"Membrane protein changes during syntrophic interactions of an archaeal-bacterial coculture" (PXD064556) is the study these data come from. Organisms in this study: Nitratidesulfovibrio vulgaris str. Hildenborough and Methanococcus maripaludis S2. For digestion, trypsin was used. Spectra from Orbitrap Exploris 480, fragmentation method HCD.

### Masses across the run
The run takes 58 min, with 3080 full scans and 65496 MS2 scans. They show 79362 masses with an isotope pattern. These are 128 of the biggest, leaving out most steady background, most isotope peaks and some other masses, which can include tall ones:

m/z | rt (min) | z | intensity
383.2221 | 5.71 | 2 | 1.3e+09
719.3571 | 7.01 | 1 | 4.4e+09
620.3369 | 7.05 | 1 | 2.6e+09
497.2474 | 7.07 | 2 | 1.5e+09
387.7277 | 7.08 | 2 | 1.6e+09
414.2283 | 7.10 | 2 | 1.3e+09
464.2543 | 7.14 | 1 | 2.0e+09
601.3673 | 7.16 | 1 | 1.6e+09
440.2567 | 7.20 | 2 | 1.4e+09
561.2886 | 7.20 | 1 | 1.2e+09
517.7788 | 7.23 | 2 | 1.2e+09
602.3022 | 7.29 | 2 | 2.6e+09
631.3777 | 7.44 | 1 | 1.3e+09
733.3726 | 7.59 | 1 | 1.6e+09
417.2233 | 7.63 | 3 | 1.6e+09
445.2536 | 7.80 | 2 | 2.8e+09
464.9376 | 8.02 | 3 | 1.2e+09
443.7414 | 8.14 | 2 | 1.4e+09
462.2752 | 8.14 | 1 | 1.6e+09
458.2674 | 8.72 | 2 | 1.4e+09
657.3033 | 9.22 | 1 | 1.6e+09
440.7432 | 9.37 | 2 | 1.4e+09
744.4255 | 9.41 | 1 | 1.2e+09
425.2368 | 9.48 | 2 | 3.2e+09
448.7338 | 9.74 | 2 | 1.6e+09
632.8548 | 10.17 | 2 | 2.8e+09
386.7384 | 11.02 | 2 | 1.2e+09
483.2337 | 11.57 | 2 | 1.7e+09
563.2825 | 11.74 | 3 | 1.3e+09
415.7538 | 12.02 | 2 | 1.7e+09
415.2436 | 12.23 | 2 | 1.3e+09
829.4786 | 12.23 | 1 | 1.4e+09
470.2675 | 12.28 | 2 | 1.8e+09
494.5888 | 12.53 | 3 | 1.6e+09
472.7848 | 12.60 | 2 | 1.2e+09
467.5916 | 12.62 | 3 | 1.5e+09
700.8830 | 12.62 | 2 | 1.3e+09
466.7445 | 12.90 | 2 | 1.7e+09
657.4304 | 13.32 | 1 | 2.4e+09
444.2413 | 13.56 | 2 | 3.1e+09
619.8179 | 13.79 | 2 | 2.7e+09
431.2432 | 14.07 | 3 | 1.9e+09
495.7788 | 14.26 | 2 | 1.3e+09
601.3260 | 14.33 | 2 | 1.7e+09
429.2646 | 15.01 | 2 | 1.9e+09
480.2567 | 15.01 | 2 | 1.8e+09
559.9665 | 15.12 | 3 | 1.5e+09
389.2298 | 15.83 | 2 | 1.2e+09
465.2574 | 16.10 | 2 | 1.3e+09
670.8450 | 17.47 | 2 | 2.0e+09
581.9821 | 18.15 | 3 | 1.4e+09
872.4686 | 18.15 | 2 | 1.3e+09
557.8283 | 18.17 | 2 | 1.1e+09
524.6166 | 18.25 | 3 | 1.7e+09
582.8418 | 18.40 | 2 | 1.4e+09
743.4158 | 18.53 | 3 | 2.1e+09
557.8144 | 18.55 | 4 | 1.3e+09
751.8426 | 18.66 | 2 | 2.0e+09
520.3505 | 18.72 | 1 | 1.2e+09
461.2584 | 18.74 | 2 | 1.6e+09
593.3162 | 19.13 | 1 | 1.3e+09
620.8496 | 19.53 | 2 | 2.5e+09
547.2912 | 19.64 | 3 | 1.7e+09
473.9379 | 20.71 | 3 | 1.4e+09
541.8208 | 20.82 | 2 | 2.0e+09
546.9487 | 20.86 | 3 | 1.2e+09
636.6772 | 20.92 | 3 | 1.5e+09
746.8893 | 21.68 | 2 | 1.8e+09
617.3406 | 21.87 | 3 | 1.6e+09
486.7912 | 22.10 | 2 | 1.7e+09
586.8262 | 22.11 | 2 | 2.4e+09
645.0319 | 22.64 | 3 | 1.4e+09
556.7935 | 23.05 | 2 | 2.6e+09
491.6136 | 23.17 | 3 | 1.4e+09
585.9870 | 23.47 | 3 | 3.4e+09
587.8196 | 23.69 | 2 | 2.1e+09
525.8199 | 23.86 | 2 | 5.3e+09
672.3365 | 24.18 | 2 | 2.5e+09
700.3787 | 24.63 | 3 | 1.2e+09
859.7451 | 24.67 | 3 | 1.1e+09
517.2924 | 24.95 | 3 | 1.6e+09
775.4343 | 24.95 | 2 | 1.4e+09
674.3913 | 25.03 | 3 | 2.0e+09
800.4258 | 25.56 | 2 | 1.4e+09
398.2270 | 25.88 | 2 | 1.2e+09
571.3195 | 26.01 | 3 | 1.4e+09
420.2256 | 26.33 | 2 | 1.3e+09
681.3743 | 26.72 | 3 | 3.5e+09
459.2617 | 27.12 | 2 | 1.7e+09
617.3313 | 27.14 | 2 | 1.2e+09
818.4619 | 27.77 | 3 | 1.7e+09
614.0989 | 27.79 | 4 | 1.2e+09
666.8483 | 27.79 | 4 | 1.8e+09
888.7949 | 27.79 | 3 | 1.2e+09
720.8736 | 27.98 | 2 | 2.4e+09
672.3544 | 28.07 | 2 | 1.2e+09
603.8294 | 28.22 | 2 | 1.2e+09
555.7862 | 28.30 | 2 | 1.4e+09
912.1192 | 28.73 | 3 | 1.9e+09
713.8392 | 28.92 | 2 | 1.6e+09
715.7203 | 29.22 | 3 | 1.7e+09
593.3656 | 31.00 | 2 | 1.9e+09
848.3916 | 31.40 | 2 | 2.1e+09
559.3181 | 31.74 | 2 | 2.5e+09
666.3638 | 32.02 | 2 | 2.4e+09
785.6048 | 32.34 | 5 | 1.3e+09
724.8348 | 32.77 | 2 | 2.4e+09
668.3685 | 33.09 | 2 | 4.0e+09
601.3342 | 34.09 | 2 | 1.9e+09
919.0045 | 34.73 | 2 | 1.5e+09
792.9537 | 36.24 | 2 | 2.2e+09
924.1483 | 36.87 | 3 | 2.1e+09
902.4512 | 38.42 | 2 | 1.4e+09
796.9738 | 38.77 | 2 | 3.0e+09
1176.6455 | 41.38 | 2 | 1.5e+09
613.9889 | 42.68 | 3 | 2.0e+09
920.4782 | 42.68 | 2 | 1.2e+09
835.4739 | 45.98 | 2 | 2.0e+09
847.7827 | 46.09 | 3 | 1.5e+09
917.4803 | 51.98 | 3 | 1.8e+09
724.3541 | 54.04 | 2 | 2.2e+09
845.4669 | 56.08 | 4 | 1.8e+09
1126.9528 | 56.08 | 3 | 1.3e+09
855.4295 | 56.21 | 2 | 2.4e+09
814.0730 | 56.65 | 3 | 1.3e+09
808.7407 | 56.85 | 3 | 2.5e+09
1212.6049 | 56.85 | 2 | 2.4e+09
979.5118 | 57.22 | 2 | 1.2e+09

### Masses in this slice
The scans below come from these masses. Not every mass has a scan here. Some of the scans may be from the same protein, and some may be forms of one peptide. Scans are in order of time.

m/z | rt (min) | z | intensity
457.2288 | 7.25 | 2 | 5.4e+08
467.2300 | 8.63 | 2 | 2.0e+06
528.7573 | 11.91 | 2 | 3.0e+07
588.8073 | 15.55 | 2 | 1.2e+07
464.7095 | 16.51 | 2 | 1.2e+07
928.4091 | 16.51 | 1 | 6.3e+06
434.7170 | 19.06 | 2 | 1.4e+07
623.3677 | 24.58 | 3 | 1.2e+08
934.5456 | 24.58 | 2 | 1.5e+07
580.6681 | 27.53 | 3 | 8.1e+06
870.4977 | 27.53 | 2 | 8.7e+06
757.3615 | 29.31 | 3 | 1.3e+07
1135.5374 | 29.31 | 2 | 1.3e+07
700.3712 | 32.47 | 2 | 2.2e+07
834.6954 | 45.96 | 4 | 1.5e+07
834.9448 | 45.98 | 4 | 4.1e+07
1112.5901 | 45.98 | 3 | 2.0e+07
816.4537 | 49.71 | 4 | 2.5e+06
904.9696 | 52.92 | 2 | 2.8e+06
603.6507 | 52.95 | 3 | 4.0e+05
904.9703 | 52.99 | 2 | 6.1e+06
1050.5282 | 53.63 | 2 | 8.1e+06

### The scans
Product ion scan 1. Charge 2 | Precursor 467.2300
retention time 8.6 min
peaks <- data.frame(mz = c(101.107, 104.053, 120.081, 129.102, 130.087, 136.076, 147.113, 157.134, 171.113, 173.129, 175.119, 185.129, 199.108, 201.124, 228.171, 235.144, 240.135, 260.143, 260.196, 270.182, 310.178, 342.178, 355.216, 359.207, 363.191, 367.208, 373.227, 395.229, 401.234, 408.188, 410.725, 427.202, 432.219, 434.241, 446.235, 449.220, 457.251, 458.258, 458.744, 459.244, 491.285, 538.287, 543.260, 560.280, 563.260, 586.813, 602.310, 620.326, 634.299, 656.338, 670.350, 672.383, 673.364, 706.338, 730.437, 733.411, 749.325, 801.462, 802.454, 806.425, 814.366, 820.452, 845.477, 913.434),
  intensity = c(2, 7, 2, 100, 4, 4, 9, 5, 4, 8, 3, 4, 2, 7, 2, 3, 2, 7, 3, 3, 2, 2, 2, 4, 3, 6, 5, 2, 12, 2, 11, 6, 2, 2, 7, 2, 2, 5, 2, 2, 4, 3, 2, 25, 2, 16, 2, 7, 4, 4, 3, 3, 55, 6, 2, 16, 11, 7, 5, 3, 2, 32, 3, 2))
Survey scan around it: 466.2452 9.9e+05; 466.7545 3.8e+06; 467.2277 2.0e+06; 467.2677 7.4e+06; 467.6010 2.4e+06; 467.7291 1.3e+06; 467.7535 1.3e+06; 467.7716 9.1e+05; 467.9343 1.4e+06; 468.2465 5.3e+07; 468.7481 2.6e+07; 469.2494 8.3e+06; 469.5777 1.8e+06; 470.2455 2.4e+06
Possible sequences:
1. IADAMNNGK	90%
Assignments: 101.107 K immonium | 104.053 M immonium | 129.102 y(1)-H2O | 130.087 y(1)-NH3 | 147.113 y(1) | 157.134 a(2) | 185.129 b(2) | 432.219 y(4) | 563.260 y(5) | 634.299 y(6) | 749.325 y(7)

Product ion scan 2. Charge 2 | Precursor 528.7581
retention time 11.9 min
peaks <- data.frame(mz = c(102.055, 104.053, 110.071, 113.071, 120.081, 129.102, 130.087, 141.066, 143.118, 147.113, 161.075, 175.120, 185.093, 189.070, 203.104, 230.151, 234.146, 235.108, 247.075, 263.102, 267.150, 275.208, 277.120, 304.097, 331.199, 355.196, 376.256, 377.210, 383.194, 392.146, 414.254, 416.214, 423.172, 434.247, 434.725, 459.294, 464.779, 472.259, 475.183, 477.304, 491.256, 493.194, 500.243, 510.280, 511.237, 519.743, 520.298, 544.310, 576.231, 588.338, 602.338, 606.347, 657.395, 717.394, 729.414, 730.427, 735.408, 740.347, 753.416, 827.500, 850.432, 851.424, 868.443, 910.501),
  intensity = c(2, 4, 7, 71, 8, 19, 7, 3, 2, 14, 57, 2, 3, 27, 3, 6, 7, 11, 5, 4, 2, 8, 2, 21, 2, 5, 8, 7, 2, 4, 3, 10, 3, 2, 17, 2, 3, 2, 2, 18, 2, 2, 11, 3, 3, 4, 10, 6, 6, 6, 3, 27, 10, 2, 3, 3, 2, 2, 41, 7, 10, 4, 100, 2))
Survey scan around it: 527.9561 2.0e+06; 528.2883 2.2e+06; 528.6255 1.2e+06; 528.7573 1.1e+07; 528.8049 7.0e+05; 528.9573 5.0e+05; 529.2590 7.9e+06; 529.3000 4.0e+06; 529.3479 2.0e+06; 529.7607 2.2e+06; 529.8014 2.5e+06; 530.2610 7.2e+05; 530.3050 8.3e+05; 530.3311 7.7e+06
Possible sequences:
1. GMDFETTKK	99%
Assignments: 102.055 E immonium | 104.053 M immonium | 120.081 F immonium | 129.102 y(1)-H2O | 130.087 y(1)-NH3 | 147.113 y(1) | 161.075 a(2) | 185.093 internal-TT-H2O | 189.070 b(2) | 203.104 internal-TT | 230.151 y(4)-H2O(2+) | 235.108 internal-DF-CO | 247.075 internal-MD | 263.102 internal-DF | 275.208 y(2) | 277.120 internal-FE | 304.097 b(3) | 331.199 internal-TTK | 376.256 y(3) | 377.210 y(6)(2+) | 392.146 internal-DFE | 434.725 y(7)(2+) | 459.294 y(4)-H2O | 477.304 y(4) | 493.194 internal-DFET | 500.243 y(8)(2+) | 588.338 y(5)-H2O | 606.347 y(5) | 735.408 y(6)-H2O | 753.416 y(6) | 850.432 y(7)-H2O | 851.424 y(7)-NH3 | 868.443 y(7)

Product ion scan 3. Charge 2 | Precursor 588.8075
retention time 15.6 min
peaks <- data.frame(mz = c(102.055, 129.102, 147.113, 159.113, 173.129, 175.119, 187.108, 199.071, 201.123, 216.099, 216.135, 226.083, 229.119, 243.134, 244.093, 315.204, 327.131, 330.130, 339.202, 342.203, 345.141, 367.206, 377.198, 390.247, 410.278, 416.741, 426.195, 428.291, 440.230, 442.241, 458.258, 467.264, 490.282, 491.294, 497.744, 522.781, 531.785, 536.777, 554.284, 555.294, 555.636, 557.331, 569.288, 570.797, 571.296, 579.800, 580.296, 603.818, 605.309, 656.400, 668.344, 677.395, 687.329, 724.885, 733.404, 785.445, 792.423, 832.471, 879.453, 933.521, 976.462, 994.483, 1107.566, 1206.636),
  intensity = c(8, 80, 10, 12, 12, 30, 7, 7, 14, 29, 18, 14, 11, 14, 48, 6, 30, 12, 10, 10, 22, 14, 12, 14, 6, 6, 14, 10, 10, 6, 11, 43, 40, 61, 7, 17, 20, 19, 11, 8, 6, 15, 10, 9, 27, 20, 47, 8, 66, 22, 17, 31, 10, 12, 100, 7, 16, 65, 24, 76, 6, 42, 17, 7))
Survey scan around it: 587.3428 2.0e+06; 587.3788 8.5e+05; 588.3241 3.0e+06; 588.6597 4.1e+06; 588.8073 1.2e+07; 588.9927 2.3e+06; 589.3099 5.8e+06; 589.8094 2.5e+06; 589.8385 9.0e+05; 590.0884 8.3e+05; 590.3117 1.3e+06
Possible sequences:
1. NETVKDLAMR	99%
Assignments: 102.055 E immonium | 173.129 internal-TV-CO | 175.119 y(1) | 201.123 internal-TV | 216.099 a(2) | 226.083 b(2)-H2O | 229.119 internal-DL | 244.093 b(2) | 327.131 b(3)-H2O | 345.141 b(3) | 367.206 y(6)(2+) | 377.198 y(3) | 416.741 y(7)(2+) | 426.195 b(4)-H2O | 458.258 y(8)-H2O(2+) | 467.264 y(8)(2+) | 490.282 y(4) | 522.781 y(9)-H2O(2+) | 531.785 y(9)(2+) | 579.800 parent-H2O(2+) | 580.296 parent-NH3(2+) | 605.309 y(5) | 687.329 b(6) | 733.404 y(6) | 832.471 y(7) | 933.521 y(8)
Probably mixed in: VSKIEVIDSDSVTSKR, charge 3, m/z 588.32; its peaks: 187.108 b(2) | 315.204 b(3) | 390.247 y(3) | 428.291 b(4) | 491.294 y(4) | 557.331 b(5) | 656.400 b(6) | 677.395 y(6) | 792.423 y(7) | 879.453 y(8) | 994.483 y(9) | 1107.566 y(10) | 1206.636 y(11)

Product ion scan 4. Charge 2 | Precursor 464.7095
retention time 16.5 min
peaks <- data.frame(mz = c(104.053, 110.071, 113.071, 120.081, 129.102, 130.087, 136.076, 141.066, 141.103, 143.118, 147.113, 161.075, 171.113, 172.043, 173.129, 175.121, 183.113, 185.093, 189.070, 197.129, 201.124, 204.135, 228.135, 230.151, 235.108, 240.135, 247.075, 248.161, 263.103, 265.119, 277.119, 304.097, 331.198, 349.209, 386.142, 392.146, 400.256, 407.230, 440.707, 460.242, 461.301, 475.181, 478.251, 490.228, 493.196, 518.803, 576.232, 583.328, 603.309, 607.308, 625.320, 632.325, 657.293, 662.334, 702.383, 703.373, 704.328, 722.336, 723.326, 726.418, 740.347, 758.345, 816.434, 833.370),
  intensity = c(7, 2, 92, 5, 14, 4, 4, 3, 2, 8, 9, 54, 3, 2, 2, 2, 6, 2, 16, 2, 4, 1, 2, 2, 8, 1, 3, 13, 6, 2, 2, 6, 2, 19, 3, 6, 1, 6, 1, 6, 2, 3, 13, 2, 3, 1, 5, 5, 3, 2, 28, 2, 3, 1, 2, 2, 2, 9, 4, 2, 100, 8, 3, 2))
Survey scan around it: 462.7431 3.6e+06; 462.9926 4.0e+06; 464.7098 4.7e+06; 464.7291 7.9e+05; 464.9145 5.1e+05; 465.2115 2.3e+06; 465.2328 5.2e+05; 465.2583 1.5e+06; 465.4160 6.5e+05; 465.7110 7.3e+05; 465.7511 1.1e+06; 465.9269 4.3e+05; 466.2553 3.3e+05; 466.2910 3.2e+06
Against scan 2, this peptide measures about 128.10 Da lighter. Shared peaks include that scan's b(2), b(3) and y(1). Moved by the same mass: scan 2's y(3) to 248.161 (y(2) here), y(4) to 349.209 (y(3) here), y(5) to 478.251 (y(4) here), y(6) to 625.320 (y(5) here), y(7) to 740.347 (y(6) here).
Possible sequences:
1. GMDFETTK	99%
Assignments: 104.053 M immonium | 120.081 F immonium | 129.102 y(1)-H2O | 130.087 y(1)-NH3 | 147.113 y(1) | 161.075 a(2) | 189.070 b(2) | 230.151 y(2)-H2O | 235.108 internal-DF-CO | 247.075 internal-MD | 248.161 y(2) | 263.103 internal-DF | 277.119 internal-FE | 304.097 b(3) | 331.198 y(3)-H2O | 349.209 y(3) | 392.146 internal-DFE | 460.242 y(4)-H2O | 478.251 y(4) | 493.196 internal-DFET | 607.308 y(5)-H2O | 625.320 y(5) | 722.336 y(6)-H2O | 723.326 y(6)-NH3 | 740.347 y(6)

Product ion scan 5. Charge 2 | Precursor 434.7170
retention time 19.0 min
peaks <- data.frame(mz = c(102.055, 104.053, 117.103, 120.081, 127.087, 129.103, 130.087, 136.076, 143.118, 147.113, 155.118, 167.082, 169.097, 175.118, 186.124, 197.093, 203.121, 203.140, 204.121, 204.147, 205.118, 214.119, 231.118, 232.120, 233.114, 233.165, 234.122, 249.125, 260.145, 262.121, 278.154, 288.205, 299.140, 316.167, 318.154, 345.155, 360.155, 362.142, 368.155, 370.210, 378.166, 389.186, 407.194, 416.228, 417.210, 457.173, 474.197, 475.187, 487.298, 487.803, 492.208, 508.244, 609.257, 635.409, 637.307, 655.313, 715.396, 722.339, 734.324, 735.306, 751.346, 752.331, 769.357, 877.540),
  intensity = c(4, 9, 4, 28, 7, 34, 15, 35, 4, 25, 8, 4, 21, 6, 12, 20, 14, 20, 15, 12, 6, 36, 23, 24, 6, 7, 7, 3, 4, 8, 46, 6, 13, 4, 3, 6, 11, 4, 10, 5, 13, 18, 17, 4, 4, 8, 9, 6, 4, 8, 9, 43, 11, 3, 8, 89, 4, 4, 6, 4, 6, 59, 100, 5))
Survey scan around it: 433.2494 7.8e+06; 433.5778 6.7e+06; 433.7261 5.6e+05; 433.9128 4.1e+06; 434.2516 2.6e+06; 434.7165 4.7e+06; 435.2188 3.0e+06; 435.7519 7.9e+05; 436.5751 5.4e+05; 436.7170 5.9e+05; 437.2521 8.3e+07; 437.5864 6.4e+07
Possible sequences:
1. VNFTEMK	99%
Assignments: 102.055 E immonium | 104.053 M immonium | 120.081 F immonium | 129.103 y(1)-H2O | 130.087 y(1)-NH3 | 147.113 y(1) | 186.124 a(2) | 197.093 b(2)-NH3 | 214.119 b(2) | 234.122 internal-NF-CO | 249.125 internal-FT | 260.145 y(2)-H2O | 262.121 internal-NF | 278.154 y(2) | 360.155 internal-FTE-H2O | 362.142 internal-TEM | 378.166 internal-FTE | 389.186 y(3)-H2O | 407.194 y(3) | 492.208 internal-NFTE | 508.244 y(4) | 637.307 y(5)-H2O | 655.313 y(5) | 751.346 y(6)-H2O | 752.331 y(6)-NH3 | 769.357 y(6)

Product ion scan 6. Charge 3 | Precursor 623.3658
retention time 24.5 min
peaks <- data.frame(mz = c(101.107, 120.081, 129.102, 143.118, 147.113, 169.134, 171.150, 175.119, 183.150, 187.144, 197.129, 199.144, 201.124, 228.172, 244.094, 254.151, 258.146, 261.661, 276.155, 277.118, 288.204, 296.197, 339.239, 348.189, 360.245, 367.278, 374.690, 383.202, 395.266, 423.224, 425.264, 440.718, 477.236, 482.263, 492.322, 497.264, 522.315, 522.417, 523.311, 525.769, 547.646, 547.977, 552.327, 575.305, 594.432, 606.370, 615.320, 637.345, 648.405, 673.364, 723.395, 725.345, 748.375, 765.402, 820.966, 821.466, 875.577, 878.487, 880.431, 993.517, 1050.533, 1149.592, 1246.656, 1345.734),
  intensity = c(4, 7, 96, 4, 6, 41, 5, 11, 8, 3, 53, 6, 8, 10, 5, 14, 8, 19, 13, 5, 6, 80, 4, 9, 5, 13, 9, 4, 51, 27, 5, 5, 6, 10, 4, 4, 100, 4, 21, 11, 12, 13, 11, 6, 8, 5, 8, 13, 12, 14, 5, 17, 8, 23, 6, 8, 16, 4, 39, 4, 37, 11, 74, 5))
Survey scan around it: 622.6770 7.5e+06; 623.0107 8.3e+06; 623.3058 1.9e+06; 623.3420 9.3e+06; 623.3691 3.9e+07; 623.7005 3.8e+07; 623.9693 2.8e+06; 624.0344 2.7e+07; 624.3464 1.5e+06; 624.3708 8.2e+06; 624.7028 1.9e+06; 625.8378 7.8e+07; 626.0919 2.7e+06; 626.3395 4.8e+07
Possible sequences:
1. KVPVVVPVGIDQDPHIR	99%
Assignments: 101.107 a(1) | 169.134 internal-VP-CO | 171.150 internal-VV-CO | 175.119 y(1) | 197.129 internal-VP | 199.144 internal-VV | 228.172 b(2) | 244.094 internal-DQ | 254.151 internal-PVG | 261.661 y(4)(2+) | 288.204 y(2) | 296.197 internal-VPV | 360.245 b(7)(2+) | 374.690 y(6)-NH3(2+) | 383.202 y(6)(2+) | 395.266 internal-VPVV | 425.264 y(3) | 440.718 y(7)(2+) | 482.263 internal-PVGID | 492.322 internal-PVVVP | 497.264 y(8)(2+) | 522.315 y(4) | 525.769 y(9)(2+) | 547.646 y(15)(3+) | 547.977 y(15)(3+) isotope | 575.305 y(10)(2+) | 615.320 y(11)-NH3(2+) | 637.345 y(5) | 673.364 y(12)(2+) | 748.375 y(6)-NH3 | 765.402 y(6) | 820.966 y(15)(2+) | 821.466 y(15)(2+) isotope | 875.577 b(9) | 880.431 y(7) | 993.517 y(8) | 1050.533 y(9) | 1149.592 y(10) | 1246.656 y(11) | 1345.734 y(12)

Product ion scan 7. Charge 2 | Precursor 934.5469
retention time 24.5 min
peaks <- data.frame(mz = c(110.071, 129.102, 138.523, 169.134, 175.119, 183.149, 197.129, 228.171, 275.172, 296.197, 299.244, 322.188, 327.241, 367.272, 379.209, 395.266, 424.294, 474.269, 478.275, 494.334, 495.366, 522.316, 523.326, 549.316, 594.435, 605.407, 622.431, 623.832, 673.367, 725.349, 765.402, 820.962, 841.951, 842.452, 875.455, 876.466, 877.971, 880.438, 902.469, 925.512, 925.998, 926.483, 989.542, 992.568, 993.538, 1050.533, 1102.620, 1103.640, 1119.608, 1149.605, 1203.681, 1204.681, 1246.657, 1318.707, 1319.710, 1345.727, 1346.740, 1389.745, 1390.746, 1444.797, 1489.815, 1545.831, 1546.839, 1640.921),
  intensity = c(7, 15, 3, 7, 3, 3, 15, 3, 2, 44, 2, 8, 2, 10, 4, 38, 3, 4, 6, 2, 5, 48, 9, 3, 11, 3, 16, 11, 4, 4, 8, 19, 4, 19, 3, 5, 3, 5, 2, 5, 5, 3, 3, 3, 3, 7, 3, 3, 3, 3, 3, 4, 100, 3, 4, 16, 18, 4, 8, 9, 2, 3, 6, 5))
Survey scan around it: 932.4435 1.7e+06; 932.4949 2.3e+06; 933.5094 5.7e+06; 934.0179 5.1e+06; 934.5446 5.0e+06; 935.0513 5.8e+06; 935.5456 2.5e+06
Same neutral mass as scan 6, in a different charge state and at about the same time. Recurring here: scan 6's y(6), y(7), y(9), y(10), y(11), y(12), y(12)(2+) and y(15)(2+).
Possible sequences:
1. KVPVVVPVGIDQDPHIR	99%
Assignments: 110.071 H immonium | 169.134 internal-VP-CO | 175.119 y(1) | 197.129 internal-VP | 228.171 b(2) | 296.197 internal-VPV | 395.266 internal-VPVV | 424.294 b(4) | 522.316 y(4) | 594.435 a(6) | 605.407 b(6)-NH3 | 622.431 b(6) | 623.832 y(11)(2+) | 673.367 y(12)(2+) | 765.402 y(6) | 820.962 y(15)(2+) | 880.438 y(7) | 1050.533 y(9) | 1149.605 y(10) | 1246.657 y(11) | 1345.727 y(12) | 1346.740 y(12) isotope | 1444.797 y(13) | 1640.921 y(15)
Probably mixed in: IAHGVADTLITNSVAQGAK, charge 2, m/z 933.51; its peaks: 275.172 y(3) | 322.188 b(3) | 379.209 b(4) | 474.269 y(5) | 478.275 b(5) | 549.316 b(6) | 875.455 y(9)

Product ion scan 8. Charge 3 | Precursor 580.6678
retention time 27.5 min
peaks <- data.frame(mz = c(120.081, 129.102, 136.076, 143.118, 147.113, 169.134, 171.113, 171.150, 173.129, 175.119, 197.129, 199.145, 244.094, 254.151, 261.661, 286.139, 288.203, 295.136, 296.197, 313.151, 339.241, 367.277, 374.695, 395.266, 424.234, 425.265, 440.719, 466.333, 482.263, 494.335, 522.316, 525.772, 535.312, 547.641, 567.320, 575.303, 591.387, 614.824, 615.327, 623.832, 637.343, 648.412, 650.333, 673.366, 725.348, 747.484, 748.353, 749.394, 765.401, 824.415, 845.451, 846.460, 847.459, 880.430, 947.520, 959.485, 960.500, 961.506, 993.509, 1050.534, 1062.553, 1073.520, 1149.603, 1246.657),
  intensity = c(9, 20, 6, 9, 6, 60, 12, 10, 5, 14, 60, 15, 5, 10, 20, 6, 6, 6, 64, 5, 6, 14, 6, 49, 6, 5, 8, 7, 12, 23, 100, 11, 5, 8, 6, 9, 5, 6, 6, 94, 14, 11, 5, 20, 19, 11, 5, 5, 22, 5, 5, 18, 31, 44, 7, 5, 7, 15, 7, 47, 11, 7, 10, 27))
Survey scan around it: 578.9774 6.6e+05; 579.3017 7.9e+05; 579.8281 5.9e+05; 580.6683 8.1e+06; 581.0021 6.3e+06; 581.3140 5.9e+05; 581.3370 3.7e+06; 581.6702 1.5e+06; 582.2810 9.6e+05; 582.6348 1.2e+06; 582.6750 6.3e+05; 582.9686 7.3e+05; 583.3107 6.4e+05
Against scan 6, the neutral mass is about 128.09 Da lighter. Recurring here: that scan's y(8), y(9), y(9)(2+), y(10), y(10)(2+), y(11), y(12)(2+) and y(15)(3+). Shifted by that mass: scan 6's b(9) to 747.484 (b(8) here).
Possible sequences:
1. VPVVVPVGIDQDPHIR	98%
Assignments: 143.118 internal-GI-CO | 169.134 a(2) | 171.113 internal-GI | 171.150 internal-VV-CO | 175.119 y(1) | 197.129 b(2) | 199.145 internal-VV | 244.094 internal-DQ | 254.151 internal-PVG | 261.661 y(4)(2+) | 286.139 internal-GID | 288.203 y(2) | 296.197 b(3) | 374.695 y(6)-NH3(2+) | 395.266 b(4) | 425.265 y(3) | 440.719 y(7)(2+) | 482.263 internal-PVGID | 494.335 b(5) | 522.316 y(4) | 525.772 y(9)(2+) | 547.641 y(15)(3+) | 575.303 y(10)(2+) | 591.387 b(6) | 614.824 y(11)-H2O(2+) | 615.327 y(11)-H2O(2+) isotope | 623.832 y(11)(2+) | 637.343 y(5) | 673.366 y(12)(2+) | 747.484 b(8) | 765.401 y(6) | 880.430 y(7) | 993.509 y(8) | 1050.534 y(9) | 1149.603 y(10) | 1246.657 y(11)

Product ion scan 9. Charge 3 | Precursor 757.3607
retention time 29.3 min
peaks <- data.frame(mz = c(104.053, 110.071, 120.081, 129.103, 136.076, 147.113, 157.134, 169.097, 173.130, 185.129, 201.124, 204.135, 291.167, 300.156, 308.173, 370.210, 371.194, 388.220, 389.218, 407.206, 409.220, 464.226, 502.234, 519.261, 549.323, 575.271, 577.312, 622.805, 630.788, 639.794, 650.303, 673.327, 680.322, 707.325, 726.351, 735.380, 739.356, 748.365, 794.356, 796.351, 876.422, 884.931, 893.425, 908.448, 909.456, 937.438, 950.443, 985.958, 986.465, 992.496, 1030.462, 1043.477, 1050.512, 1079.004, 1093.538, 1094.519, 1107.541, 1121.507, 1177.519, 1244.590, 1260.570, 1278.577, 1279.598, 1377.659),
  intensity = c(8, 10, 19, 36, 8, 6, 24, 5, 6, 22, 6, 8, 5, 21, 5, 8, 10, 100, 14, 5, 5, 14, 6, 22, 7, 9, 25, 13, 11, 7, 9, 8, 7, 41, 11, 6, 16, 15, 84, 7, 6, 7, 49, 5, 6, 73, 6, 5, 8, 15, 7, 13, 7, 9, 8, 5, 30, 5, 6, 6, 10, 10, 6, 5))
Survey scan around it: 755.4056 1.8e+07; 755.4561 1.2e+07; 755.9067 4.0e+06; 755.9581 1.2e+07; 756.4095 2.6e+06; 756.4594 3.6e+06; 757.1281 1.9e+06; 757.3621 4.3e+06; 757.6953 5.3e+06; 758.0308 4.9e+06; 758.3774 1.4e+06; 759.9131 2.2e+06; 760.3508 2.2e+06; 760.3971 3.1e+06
Possible sequences:
1. IADAMNNGKDFTVVSGMMPSGK	99%
Assignments: 104.053 M immonium | 120.081 F immonium | 129.103 y(1)-H2O | 147.113 y(1) | 157.134 a(2) | 173.130 internal-TV-CO | 185.129 b(2) | 201.124 internal-TV | 204.135 y(2) | 291.167 y(3) | 300.156 b(3) | 370.210 y(4)-H2O | 371.194 b(4) | 388.220 y(4) | 502.234 b(5) | 519.261 y(5) | 630.788 b(12)-H2O(2+) | 639.794 b(12)(2+) | 650.303 y(6) | 680.322 b(13)-H2O(2+) | 707.325 y(7) | 794.356 y(8) | 884.931 y(17)(2+) | 893.425 y(9) | 950.443 y(18)(2+) | 985.958 y(19)(2+) | 986.465 y(19)(2+) isotope | 992.496 y(10) | 1030.462 b(10) | 1043.477 y(20)(2+) | 1079.004 y(21)(2+) | 1093.538 y(11) | 1260.570 b(12)-H2O | 1278.577 b(12) | 1377.659 b(13)

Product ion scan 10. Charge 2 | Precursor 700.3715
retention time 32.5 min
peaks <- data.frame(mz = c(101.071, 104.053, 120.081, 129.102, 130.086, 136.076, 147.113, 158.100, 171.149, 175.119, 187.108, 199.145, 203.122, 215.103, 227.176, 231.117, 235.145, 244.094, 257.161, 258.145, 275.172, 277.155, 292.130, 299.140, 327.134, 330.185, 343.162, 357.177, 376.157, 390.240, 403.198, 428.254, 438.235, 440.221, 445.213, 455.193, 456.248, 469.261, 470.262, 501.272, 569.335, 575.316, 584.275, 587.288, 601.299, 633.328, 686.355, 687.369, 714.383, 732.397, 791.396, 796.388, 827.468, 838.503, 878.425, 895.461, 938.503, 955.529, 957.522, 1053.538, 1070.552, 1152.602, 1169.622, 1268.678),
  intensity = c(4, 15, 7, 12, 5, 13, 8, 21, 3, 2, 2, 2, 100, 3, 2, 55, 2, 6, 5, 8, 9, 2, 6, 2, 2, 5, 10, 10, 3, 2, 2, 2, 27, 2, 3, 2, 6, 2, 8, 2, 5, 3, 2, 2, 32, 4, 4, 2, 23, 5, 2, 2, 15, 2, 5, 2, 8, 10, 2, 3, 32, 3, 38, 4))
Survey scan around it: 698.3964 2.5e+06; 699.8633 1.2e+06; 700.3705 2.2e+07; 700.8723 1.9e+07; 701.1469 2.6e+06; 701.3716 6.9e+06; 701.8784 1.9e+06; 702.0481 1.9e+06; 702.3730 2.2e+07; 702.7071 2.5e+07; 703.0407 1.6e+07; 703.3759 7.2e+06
Possible sequences:
1. MVVDQLLYYQK	99%
Assignments: 101.071 Q immonium | 104.053 M immonium | 129.102 y(1)-H2O | 130.086 y(1)-NH3 | 136.076 Y immonium | 147.113 y(1) | 171.149 internal-VV-CO | 187.108 internal-VD-CO | 199.145 internal-VV | 203.122 a(2) | 215.103 internal-VD | 227.176 internal-LL | 231.117 b(2) | 244.094 internal-DQ | 257.161 y(2)-H2O | 258.145 y(2)-NH3 | 275.172 y(2) | 277.155 internal-LY | 292.130 internal-YQ | 299.140 internal-YY-CO | 327.134 internal-YY | 330.185 b(3) | 343.162 internal-VDQ | 357.177 internal-DQL | 390.240 internal-LLY | 438.235 y(3) | 440.221 internal-LYY | 445.213 b(4) | 455.193 internal-YYQ | 456.248 internal-VDQL | 470.262 internal-DQLL | 584.275 y(4)-NH3 | 601.299 y(4) | 686.355 b(6) | 714.383 y(5) | 827.468 y(6) | 938.503 y(7)-NH3 | 955.529 y(7) | 1070.552 y(8) | 1152.602 y(9)-NH3 | 1169.622 y(9)

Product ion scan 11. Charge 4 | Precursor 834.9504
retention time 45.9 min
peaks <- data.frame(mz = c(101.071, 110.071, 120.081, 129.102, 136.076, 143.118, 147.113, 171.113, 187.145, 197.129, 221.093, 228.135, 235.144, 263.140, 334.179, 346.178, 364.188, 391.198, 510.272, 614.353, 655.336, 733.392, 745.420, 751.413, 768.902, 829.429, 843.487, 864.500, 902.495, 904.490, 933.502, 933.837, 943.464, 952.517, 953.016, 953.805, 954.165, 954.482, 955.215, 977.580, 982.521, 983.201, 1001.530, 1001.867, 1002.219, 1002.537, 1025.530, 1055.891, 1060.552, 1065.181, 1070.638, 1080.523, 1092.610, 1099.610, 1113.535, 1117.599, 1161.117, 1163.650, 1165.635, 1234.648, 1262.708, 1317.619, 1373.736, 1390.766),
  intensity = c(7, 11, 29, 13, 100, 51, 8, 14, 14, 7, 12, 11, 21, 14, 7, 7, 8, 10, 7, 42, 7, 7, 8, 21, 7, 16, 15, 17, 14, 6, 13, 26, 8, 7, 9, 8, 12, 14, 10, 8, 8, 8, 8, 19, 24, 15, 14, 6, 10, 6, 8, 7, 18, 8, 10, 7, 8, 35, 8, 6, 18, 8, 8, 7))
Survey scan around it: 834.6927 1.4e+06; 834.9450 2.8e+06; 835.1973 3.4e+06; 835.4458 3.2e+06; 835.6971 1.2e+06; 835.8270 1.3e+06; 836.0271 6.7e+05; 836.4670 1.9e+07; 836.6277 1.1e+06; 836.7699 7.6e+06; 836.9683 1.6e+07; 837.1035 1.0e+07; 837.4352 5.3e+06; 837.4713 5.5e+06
Possible sequences:
1. GIYGFSGETNIGHVFAPVVQVADILHPQLEK via the M+1 peak	95%
Assignments: 101.071 Q immonium | 110.071 H immonium | 120.081 F immonium | 129.102 y(1)-H2O | 136.076 Y immonium | 143.118 a(2) | 147.113 y(1) | 171.113 b(2) | 197.129 internal-PV | 221.093 internal-YG | 228.135 internal-NI | 334.179 b(3) | 391.198 b(4) | 614.353 y(5) | 733.392 y(6)-H2O | 745.420 y(13)(2+) | 751.413 y(6) | 843.487 y(15)(2+) | 864.500 y(7) | 904.490 y(25)(3+) | 933.502 y(26)(3+) | 933.837 y(26)(3+) isotope | 977.580 y(8) | 982.521 y(27)(3+) | 1001.530 y(28)(3+) | 1001.867 y(28)(3+) isotope | 1055.891 y(29)(3+) | 1092.610 y(9) | 1163.650 y(10) | 1262.708 y(11) | 1373.736 y(12)-NH3 | 1390.766 y(12)

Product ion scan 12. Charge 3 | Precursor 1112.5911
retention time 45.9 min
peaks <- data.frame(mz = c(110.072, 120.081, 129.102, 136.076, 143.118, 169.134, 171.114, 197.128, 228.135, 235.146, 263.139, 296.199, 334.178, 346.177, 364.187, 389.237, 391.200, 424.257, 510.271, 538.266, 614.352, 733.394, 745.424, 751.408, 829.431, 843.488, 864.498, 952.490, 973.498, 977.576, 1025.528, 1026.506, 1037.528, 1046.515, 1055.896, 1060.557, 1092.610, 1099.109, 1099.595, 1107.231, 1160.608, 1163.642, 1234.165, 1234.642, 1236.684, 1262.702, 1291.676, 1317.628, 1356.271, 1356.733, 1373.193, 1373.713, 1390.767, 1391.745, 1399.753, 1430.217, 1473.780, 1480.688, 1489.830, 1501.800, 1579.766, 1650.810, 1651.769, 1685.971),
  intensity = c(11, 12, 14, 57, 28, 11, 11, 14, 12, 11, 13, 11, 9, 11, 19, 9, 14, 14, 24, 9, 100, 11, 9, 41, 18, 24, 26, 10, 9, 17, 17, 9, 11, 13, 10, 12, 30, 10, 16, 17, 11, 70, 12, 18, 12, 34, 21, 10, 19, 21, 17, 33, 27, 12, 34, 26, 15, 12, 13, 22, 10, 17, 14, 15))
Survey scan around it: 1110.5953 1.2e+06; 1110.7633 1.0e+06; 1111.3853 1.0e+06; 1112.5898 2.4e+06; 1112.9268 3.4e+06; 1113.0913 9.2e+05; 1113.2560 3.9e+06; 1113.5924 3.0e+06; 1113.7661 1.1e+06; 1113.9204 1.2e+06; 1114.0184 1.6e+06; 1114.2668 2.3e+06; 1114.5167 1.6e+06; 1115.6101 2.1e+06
Possible sequences:
1. GIYGFSGETNIGHVFAPVVQVADILHPQLEK	99%
Assignments: 110.072 H immonium | 120.081 F immonium | 129.102 y(1)-H2O | 136.076 Y immonium | 143.118 a(2) | 169.134 internal-PV-CO | 171.114 b(2) | 197.128 internal-PV | 228.135 internal-NI | 296.199 internal-PVV | 334.178 b(3) | 389.237 y(3) | 391.200 b(4) | 424.257 internal-PVVQ | 510.271 a(5) | 538.266 b(5) | 614.352 y(5) | 733.394 y(6)-H2O | 745.424 y(13)(2+) | 751.408 y(6) | 843.488 y(15)(2+) | 864.498 y(7) | 973.498 b(19)(2+) | 977.576 y(8) | 1037.528 b(20)(2+) | 1092.610 y(9) | 1099.109 y(20)(2+) | 1163.642 y(10) | 1262.702 y(11) | 1390.767 y(12) | 1399.753 y(26)(2+) | 1489.830 y(13) | 1501.800 y(28)(2+) | 1579.766 b(15) | 1650.810 b(16) | 1685.971 y(15)

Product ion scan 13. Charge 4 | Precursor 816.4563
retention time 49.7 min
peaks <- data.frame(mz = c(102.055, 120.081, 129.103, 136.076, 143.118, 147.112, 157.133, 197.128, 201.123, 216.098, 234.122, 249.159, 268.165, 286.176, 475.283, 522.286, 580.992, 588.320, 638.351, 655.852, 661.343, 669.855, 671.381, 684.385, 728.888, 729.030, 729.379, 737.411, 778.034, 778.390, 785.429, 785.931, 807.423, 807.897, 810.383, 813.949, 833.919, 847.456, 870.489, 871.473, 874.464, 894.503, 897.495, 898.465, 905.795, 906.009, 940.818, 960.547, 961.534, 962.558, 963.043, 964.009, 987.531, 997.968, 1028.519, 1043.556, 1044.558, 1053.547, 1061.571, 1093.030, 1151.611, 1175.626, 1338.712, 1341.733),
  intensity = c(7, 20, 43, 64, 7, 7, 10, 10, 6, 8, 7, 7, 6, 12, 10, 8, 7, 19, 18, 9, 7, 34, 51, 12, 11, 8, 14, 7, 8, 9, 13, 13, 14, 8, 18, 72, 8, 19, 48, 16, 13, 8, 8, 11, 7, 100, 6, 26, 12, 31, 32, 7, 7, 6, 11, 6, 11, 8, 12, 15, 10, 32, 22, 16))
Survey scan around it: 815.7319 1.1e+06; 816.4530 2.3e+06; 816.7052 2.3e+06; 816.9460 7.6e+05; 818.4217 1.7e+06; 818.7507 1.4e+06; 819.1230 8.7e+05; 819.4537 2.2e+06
Possible sequences:
1. KLAIEEYITNYIALGLDPEKIHVYLQSK via the M+1 peak	99%
Assignments: 102.055 E immonium | 129.103 y(1)-H2O | 136.076 Y immonium | 147.112 y(1) | 216.098 internal-TN | 475.283 y(4) | 522.286 b(9)-H2O(2+) | 588.320 b(10)(2+) | 638.351 y(5) | 661.343 b(11)-NH3(2+) | 669.855 b(11)(2+) | 671.381 y(11)(2+) | 684.385 b(6) | 728.888 y(12)(2+) | 737.411 y(6) | 785.429 y(13)(2+) | 785.931 y(13)(2+) isotope | 813.949 y(14)(2+) | 847.456 b(7) | 870.489 y(15)(2+) | 874.464 y(7) | 894.503 b(16)-H2O(2+) | 897.495 y(16)-NH3(2+) | 906.009 y(16)(2+) | 960.547 b(8) | 962.558 y(17)(2+) | 1043.556 b(9)-H2O | 1044.558 b(9)-NH3 | 1061.571 b(9) | 1151.611 y(20)(2+) | 1175.626 b(10) | 1338.712 b(11) | 1341.733 y(11)

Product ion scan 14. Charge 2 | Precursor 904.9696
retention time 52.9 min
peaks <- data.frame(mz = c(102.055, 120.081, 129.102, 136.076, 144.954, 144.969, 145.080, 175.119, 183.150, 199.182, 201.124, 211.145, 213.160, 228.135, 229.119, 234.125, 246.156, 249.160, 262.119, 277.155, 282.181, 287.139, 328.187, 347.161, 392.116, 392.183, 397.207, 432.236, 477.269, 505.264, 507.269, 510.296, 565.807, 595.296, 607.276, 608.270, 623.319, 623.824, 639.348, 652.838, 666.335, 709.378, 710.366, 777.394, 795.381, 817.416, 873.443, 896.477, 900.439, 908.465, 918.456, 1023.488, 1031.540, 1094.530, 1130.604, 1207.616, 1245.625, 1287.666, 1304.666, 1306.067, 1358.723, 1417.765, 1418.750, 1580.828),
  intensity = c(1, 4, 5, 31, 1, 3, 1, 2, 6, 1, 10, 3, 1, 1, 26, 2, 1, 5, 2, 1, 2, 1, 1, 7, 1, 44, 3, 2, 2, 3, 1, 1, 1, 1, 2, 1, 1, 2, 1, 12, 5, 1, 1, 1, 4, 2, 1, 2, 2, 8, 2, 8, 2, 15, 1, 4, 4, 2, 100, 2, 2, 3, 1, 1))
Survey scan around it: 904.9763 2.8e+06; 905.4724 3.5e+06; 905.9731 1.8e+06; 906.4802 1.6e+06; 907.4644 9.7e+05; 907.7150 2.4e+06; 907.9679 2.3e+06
Possible sequences:
1. DIYIPIADLEAYWAR	99%
Assignments: 102.055 E immonium | 136.076 Y immonium | 175.119 y(1) | 183.150 internal-IP-CO | 201.124 a(2) | 211.145 internal-IP | 229.119 b(2) | 246.156 y(2) | 249.160 internal-IY-CO | 277.155 internal-IY | 282.181 internal-PIA | 392.183 b(3) | 397.207 internal-PIAD | 432.236 y(3) | 477.269 a(4) | 505.264 b(4) | 510.296 internal-PIADL | 595.296 y(4) | 652.838 y(11)(2+) | 666.335 y(5) | 709.378 y(12)(2+) | 795.381 y(6) | 908.465 y(7) | 1023.488 y(8) | 1094.530 y(9) | 1207.616 y(10) | 1304.666 y(11) | 1417.765 y(12) | 1580.828 y(13)

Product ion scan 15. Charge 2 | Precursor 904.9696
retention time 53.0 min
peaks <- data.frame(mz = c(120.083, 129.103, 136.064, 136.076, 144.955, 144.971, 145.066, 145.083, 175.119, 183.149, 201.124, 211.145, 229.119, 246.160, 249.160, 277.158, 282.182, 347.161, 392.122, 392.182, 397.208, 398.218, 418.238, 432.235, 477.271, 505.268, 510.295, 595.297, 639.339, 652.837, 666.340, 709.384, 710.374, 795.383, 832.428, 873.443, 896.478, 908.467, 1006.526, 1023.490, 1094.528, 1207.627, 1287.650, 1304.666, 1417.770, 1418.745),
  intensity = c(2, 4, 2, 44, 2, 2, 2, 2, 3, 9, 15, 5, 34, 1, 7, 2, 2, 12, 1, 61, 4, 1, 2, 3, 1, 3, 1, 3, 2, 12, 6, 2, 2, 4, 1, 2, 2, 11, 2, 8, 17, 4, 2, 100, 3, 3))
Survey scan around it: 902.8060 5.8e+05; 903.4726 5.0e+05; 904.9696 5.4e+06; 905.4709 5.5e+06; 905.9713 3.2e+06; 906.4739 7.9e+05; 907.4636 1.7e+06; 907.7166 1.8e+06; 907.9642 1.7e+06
The same precursor as scan 14 and at about the same time. Recurring here: that scan's y(7), y(8), y(9), y(10), y(11), y(11)(2+), y(12) and y(12)(2+).
Possible sequences:
1. DIYIPIADLEAYWAR	99%
Assignments: 136.076 Y immonium | 175.119 y(1) | 183.149 internal-IP-CO | 201.124 a(2) | 211.145 internal-IP | 229.119 b(2) | 246.160 y(2) | 282.182 internal-PIA | 392.182 b(3) | 397.208 internal-PIAD | 432.235 y(3) | 477.271 a(4) | 505.268 b(4) | 510.295 internal-PIADL | 595.297 y(4) | 639.339 internal-PIADLE | 652.837 y(11)(2+) | 666.340 y(5) | 709.384 y(12)(2+) | 795.383 y(6) | 908.467 y(7) | 1023.490 y(8) | 1094.528 y(9) | 1207.627 y(10) | 1287.650 y(11)-NH3 | 1304.666 y(11) | 1417.770 y(12)

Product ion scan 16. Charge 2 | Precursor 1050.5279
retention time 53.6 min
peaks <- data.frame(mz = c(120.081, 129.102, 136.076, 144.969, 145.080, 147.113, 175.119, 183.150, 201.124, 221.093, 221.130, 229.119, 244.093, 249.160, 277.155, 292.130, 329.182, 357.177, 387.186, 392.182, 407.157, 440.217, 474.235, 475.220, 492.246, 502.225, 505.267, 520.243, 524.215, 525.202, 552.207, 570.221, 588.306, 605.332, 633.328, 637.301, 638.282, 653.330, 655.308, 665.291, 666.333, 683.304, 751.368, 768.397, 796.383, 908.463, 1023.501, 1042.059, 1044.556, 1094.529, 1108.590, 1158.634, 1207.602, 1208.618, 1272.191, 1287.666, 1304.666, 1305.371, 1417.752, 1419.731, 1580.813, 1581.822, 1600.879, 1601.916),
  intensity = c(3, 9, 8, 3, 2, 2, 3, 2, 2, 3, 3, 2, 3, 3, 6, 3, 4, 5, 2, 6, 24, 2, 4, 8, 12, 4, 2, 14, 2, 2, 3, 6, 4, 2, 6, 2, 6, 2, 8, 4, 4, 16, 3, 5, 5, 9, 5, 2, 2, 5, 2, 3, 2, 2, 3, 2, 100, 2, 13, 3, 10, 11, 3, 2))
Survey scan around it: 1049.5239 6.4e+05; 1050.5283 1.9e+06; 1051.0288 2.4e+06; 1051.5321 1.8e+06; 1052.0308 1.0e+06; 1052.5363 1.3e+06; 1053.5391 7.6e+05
Compared with scan 14, the neutral mass is about 291.12 Da heavier. Recurring here: that scan's y(1), y(5), y(7), y(9), y(11), y(12) and y(13). Moved by the same mass: that scan's b(2) to 520.243 (b(5) here), b(3) to 683.304 (b(6) here), b(4) to 796.383 (b(7) here).
Possible sequences:
1. YGADIYIPIADLEAYWAR	99%
Assignments: 136.076 Y immonium | 175.119 y(1) | 201.124 internal-DI-CO | 221.093 b(2) | 229.119 internal-DI | 244.093 internal-GAD | 249.160 internal-IY-CO | 277.155 internal-IY | 292.130 b(3) | 357.177 internal-GADI | 392.182 internal-DIY | 407.157 b(4) | 492.246 a(5) | 505.267 internal-DIYI | 520.243 b(5) | 655.308 a(6) | 665.291 b(6)-H2O | 666.333 y(5) | 683.304 b(6) | 768.397 a(7) | 796.383 b(7) | 908.463 y(7) | 1094.529 y(9) | 1287.666 b(12)-H2O | 1304.666 y(11) | 1417.752 y(12) | 1580.813 y(13) | 1581.822 y(13) isotope

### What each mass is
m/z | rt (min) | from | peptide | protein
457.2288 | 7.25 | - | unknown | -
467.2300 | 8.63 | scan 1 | IADAMNNGK | trpS
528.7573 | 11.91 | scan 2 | GMDFETTKK | trpS
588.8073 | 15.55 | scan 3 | NETVKDLAMR | trpS
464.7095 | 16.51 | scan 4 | GMDFETTK | trpS
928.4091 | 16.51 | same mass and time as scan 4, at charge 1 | GMDFETTK | trpS
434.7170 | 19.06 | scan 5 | VNFTEMK | trpS
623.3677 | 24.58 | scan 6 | KVPVVVPVGIDQDPHIR | trpS
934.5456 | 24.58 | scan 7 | KVPVVVPVGIDQDPHIR | trpS
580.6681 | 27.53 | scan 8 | VPVVVPVGIDQDPHIR | trpS
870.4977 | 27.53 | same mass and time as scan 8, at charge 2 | VPVVVPVGIDQDPHIR | trpS
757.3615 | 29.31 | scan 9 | IADAMNNGKDFTVVSGMMPSGK | trpS
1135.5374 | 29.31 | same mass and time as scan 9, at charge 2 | IADAMNNGKDFTVVSGMMPSGK | trpS
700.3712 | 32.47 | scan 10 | MVVDQLLYYQK | trpS
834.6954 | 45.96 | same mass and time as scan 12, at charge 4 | GIYGFSGETNIGHVFAPVVQVADILHPQLEK | trpS
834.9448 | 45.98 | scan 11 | GIYGFSGETNIGHVFAPVVQVADILHPQLEK via the M+1 peak | trpS
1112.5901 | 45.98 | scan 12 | GIYGFSGETNIGHVFAPVVQVADILHPQLEK | trpS
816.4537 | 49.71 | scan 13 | KLAIEEYITNYIALGLDPEKIHVYLQSK via the M+1 peak | trpS
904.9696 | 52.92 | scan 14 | DIYIPIADLEAYWAR | trpS
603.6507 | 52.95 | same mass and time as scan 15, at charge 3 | DIYIPIADLEAYWAR | trpS
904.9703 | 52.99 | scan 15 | DIYIPIADLEAYWAR | trpS
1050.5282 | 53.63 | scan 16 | YGADIYIPIADLEAYWAR | trpS

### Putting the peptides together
- Scans 1, 2, 3, 4, 5, 6, 7, 8, 9, 10, 11, 12, 13, 14, 15 and 16: 13 peptides of Tryptophan--tRNA ligase (trpS, Q6LWW2). These scans cover residues 53-74, 81-155 and 160-214 of its 358 residues.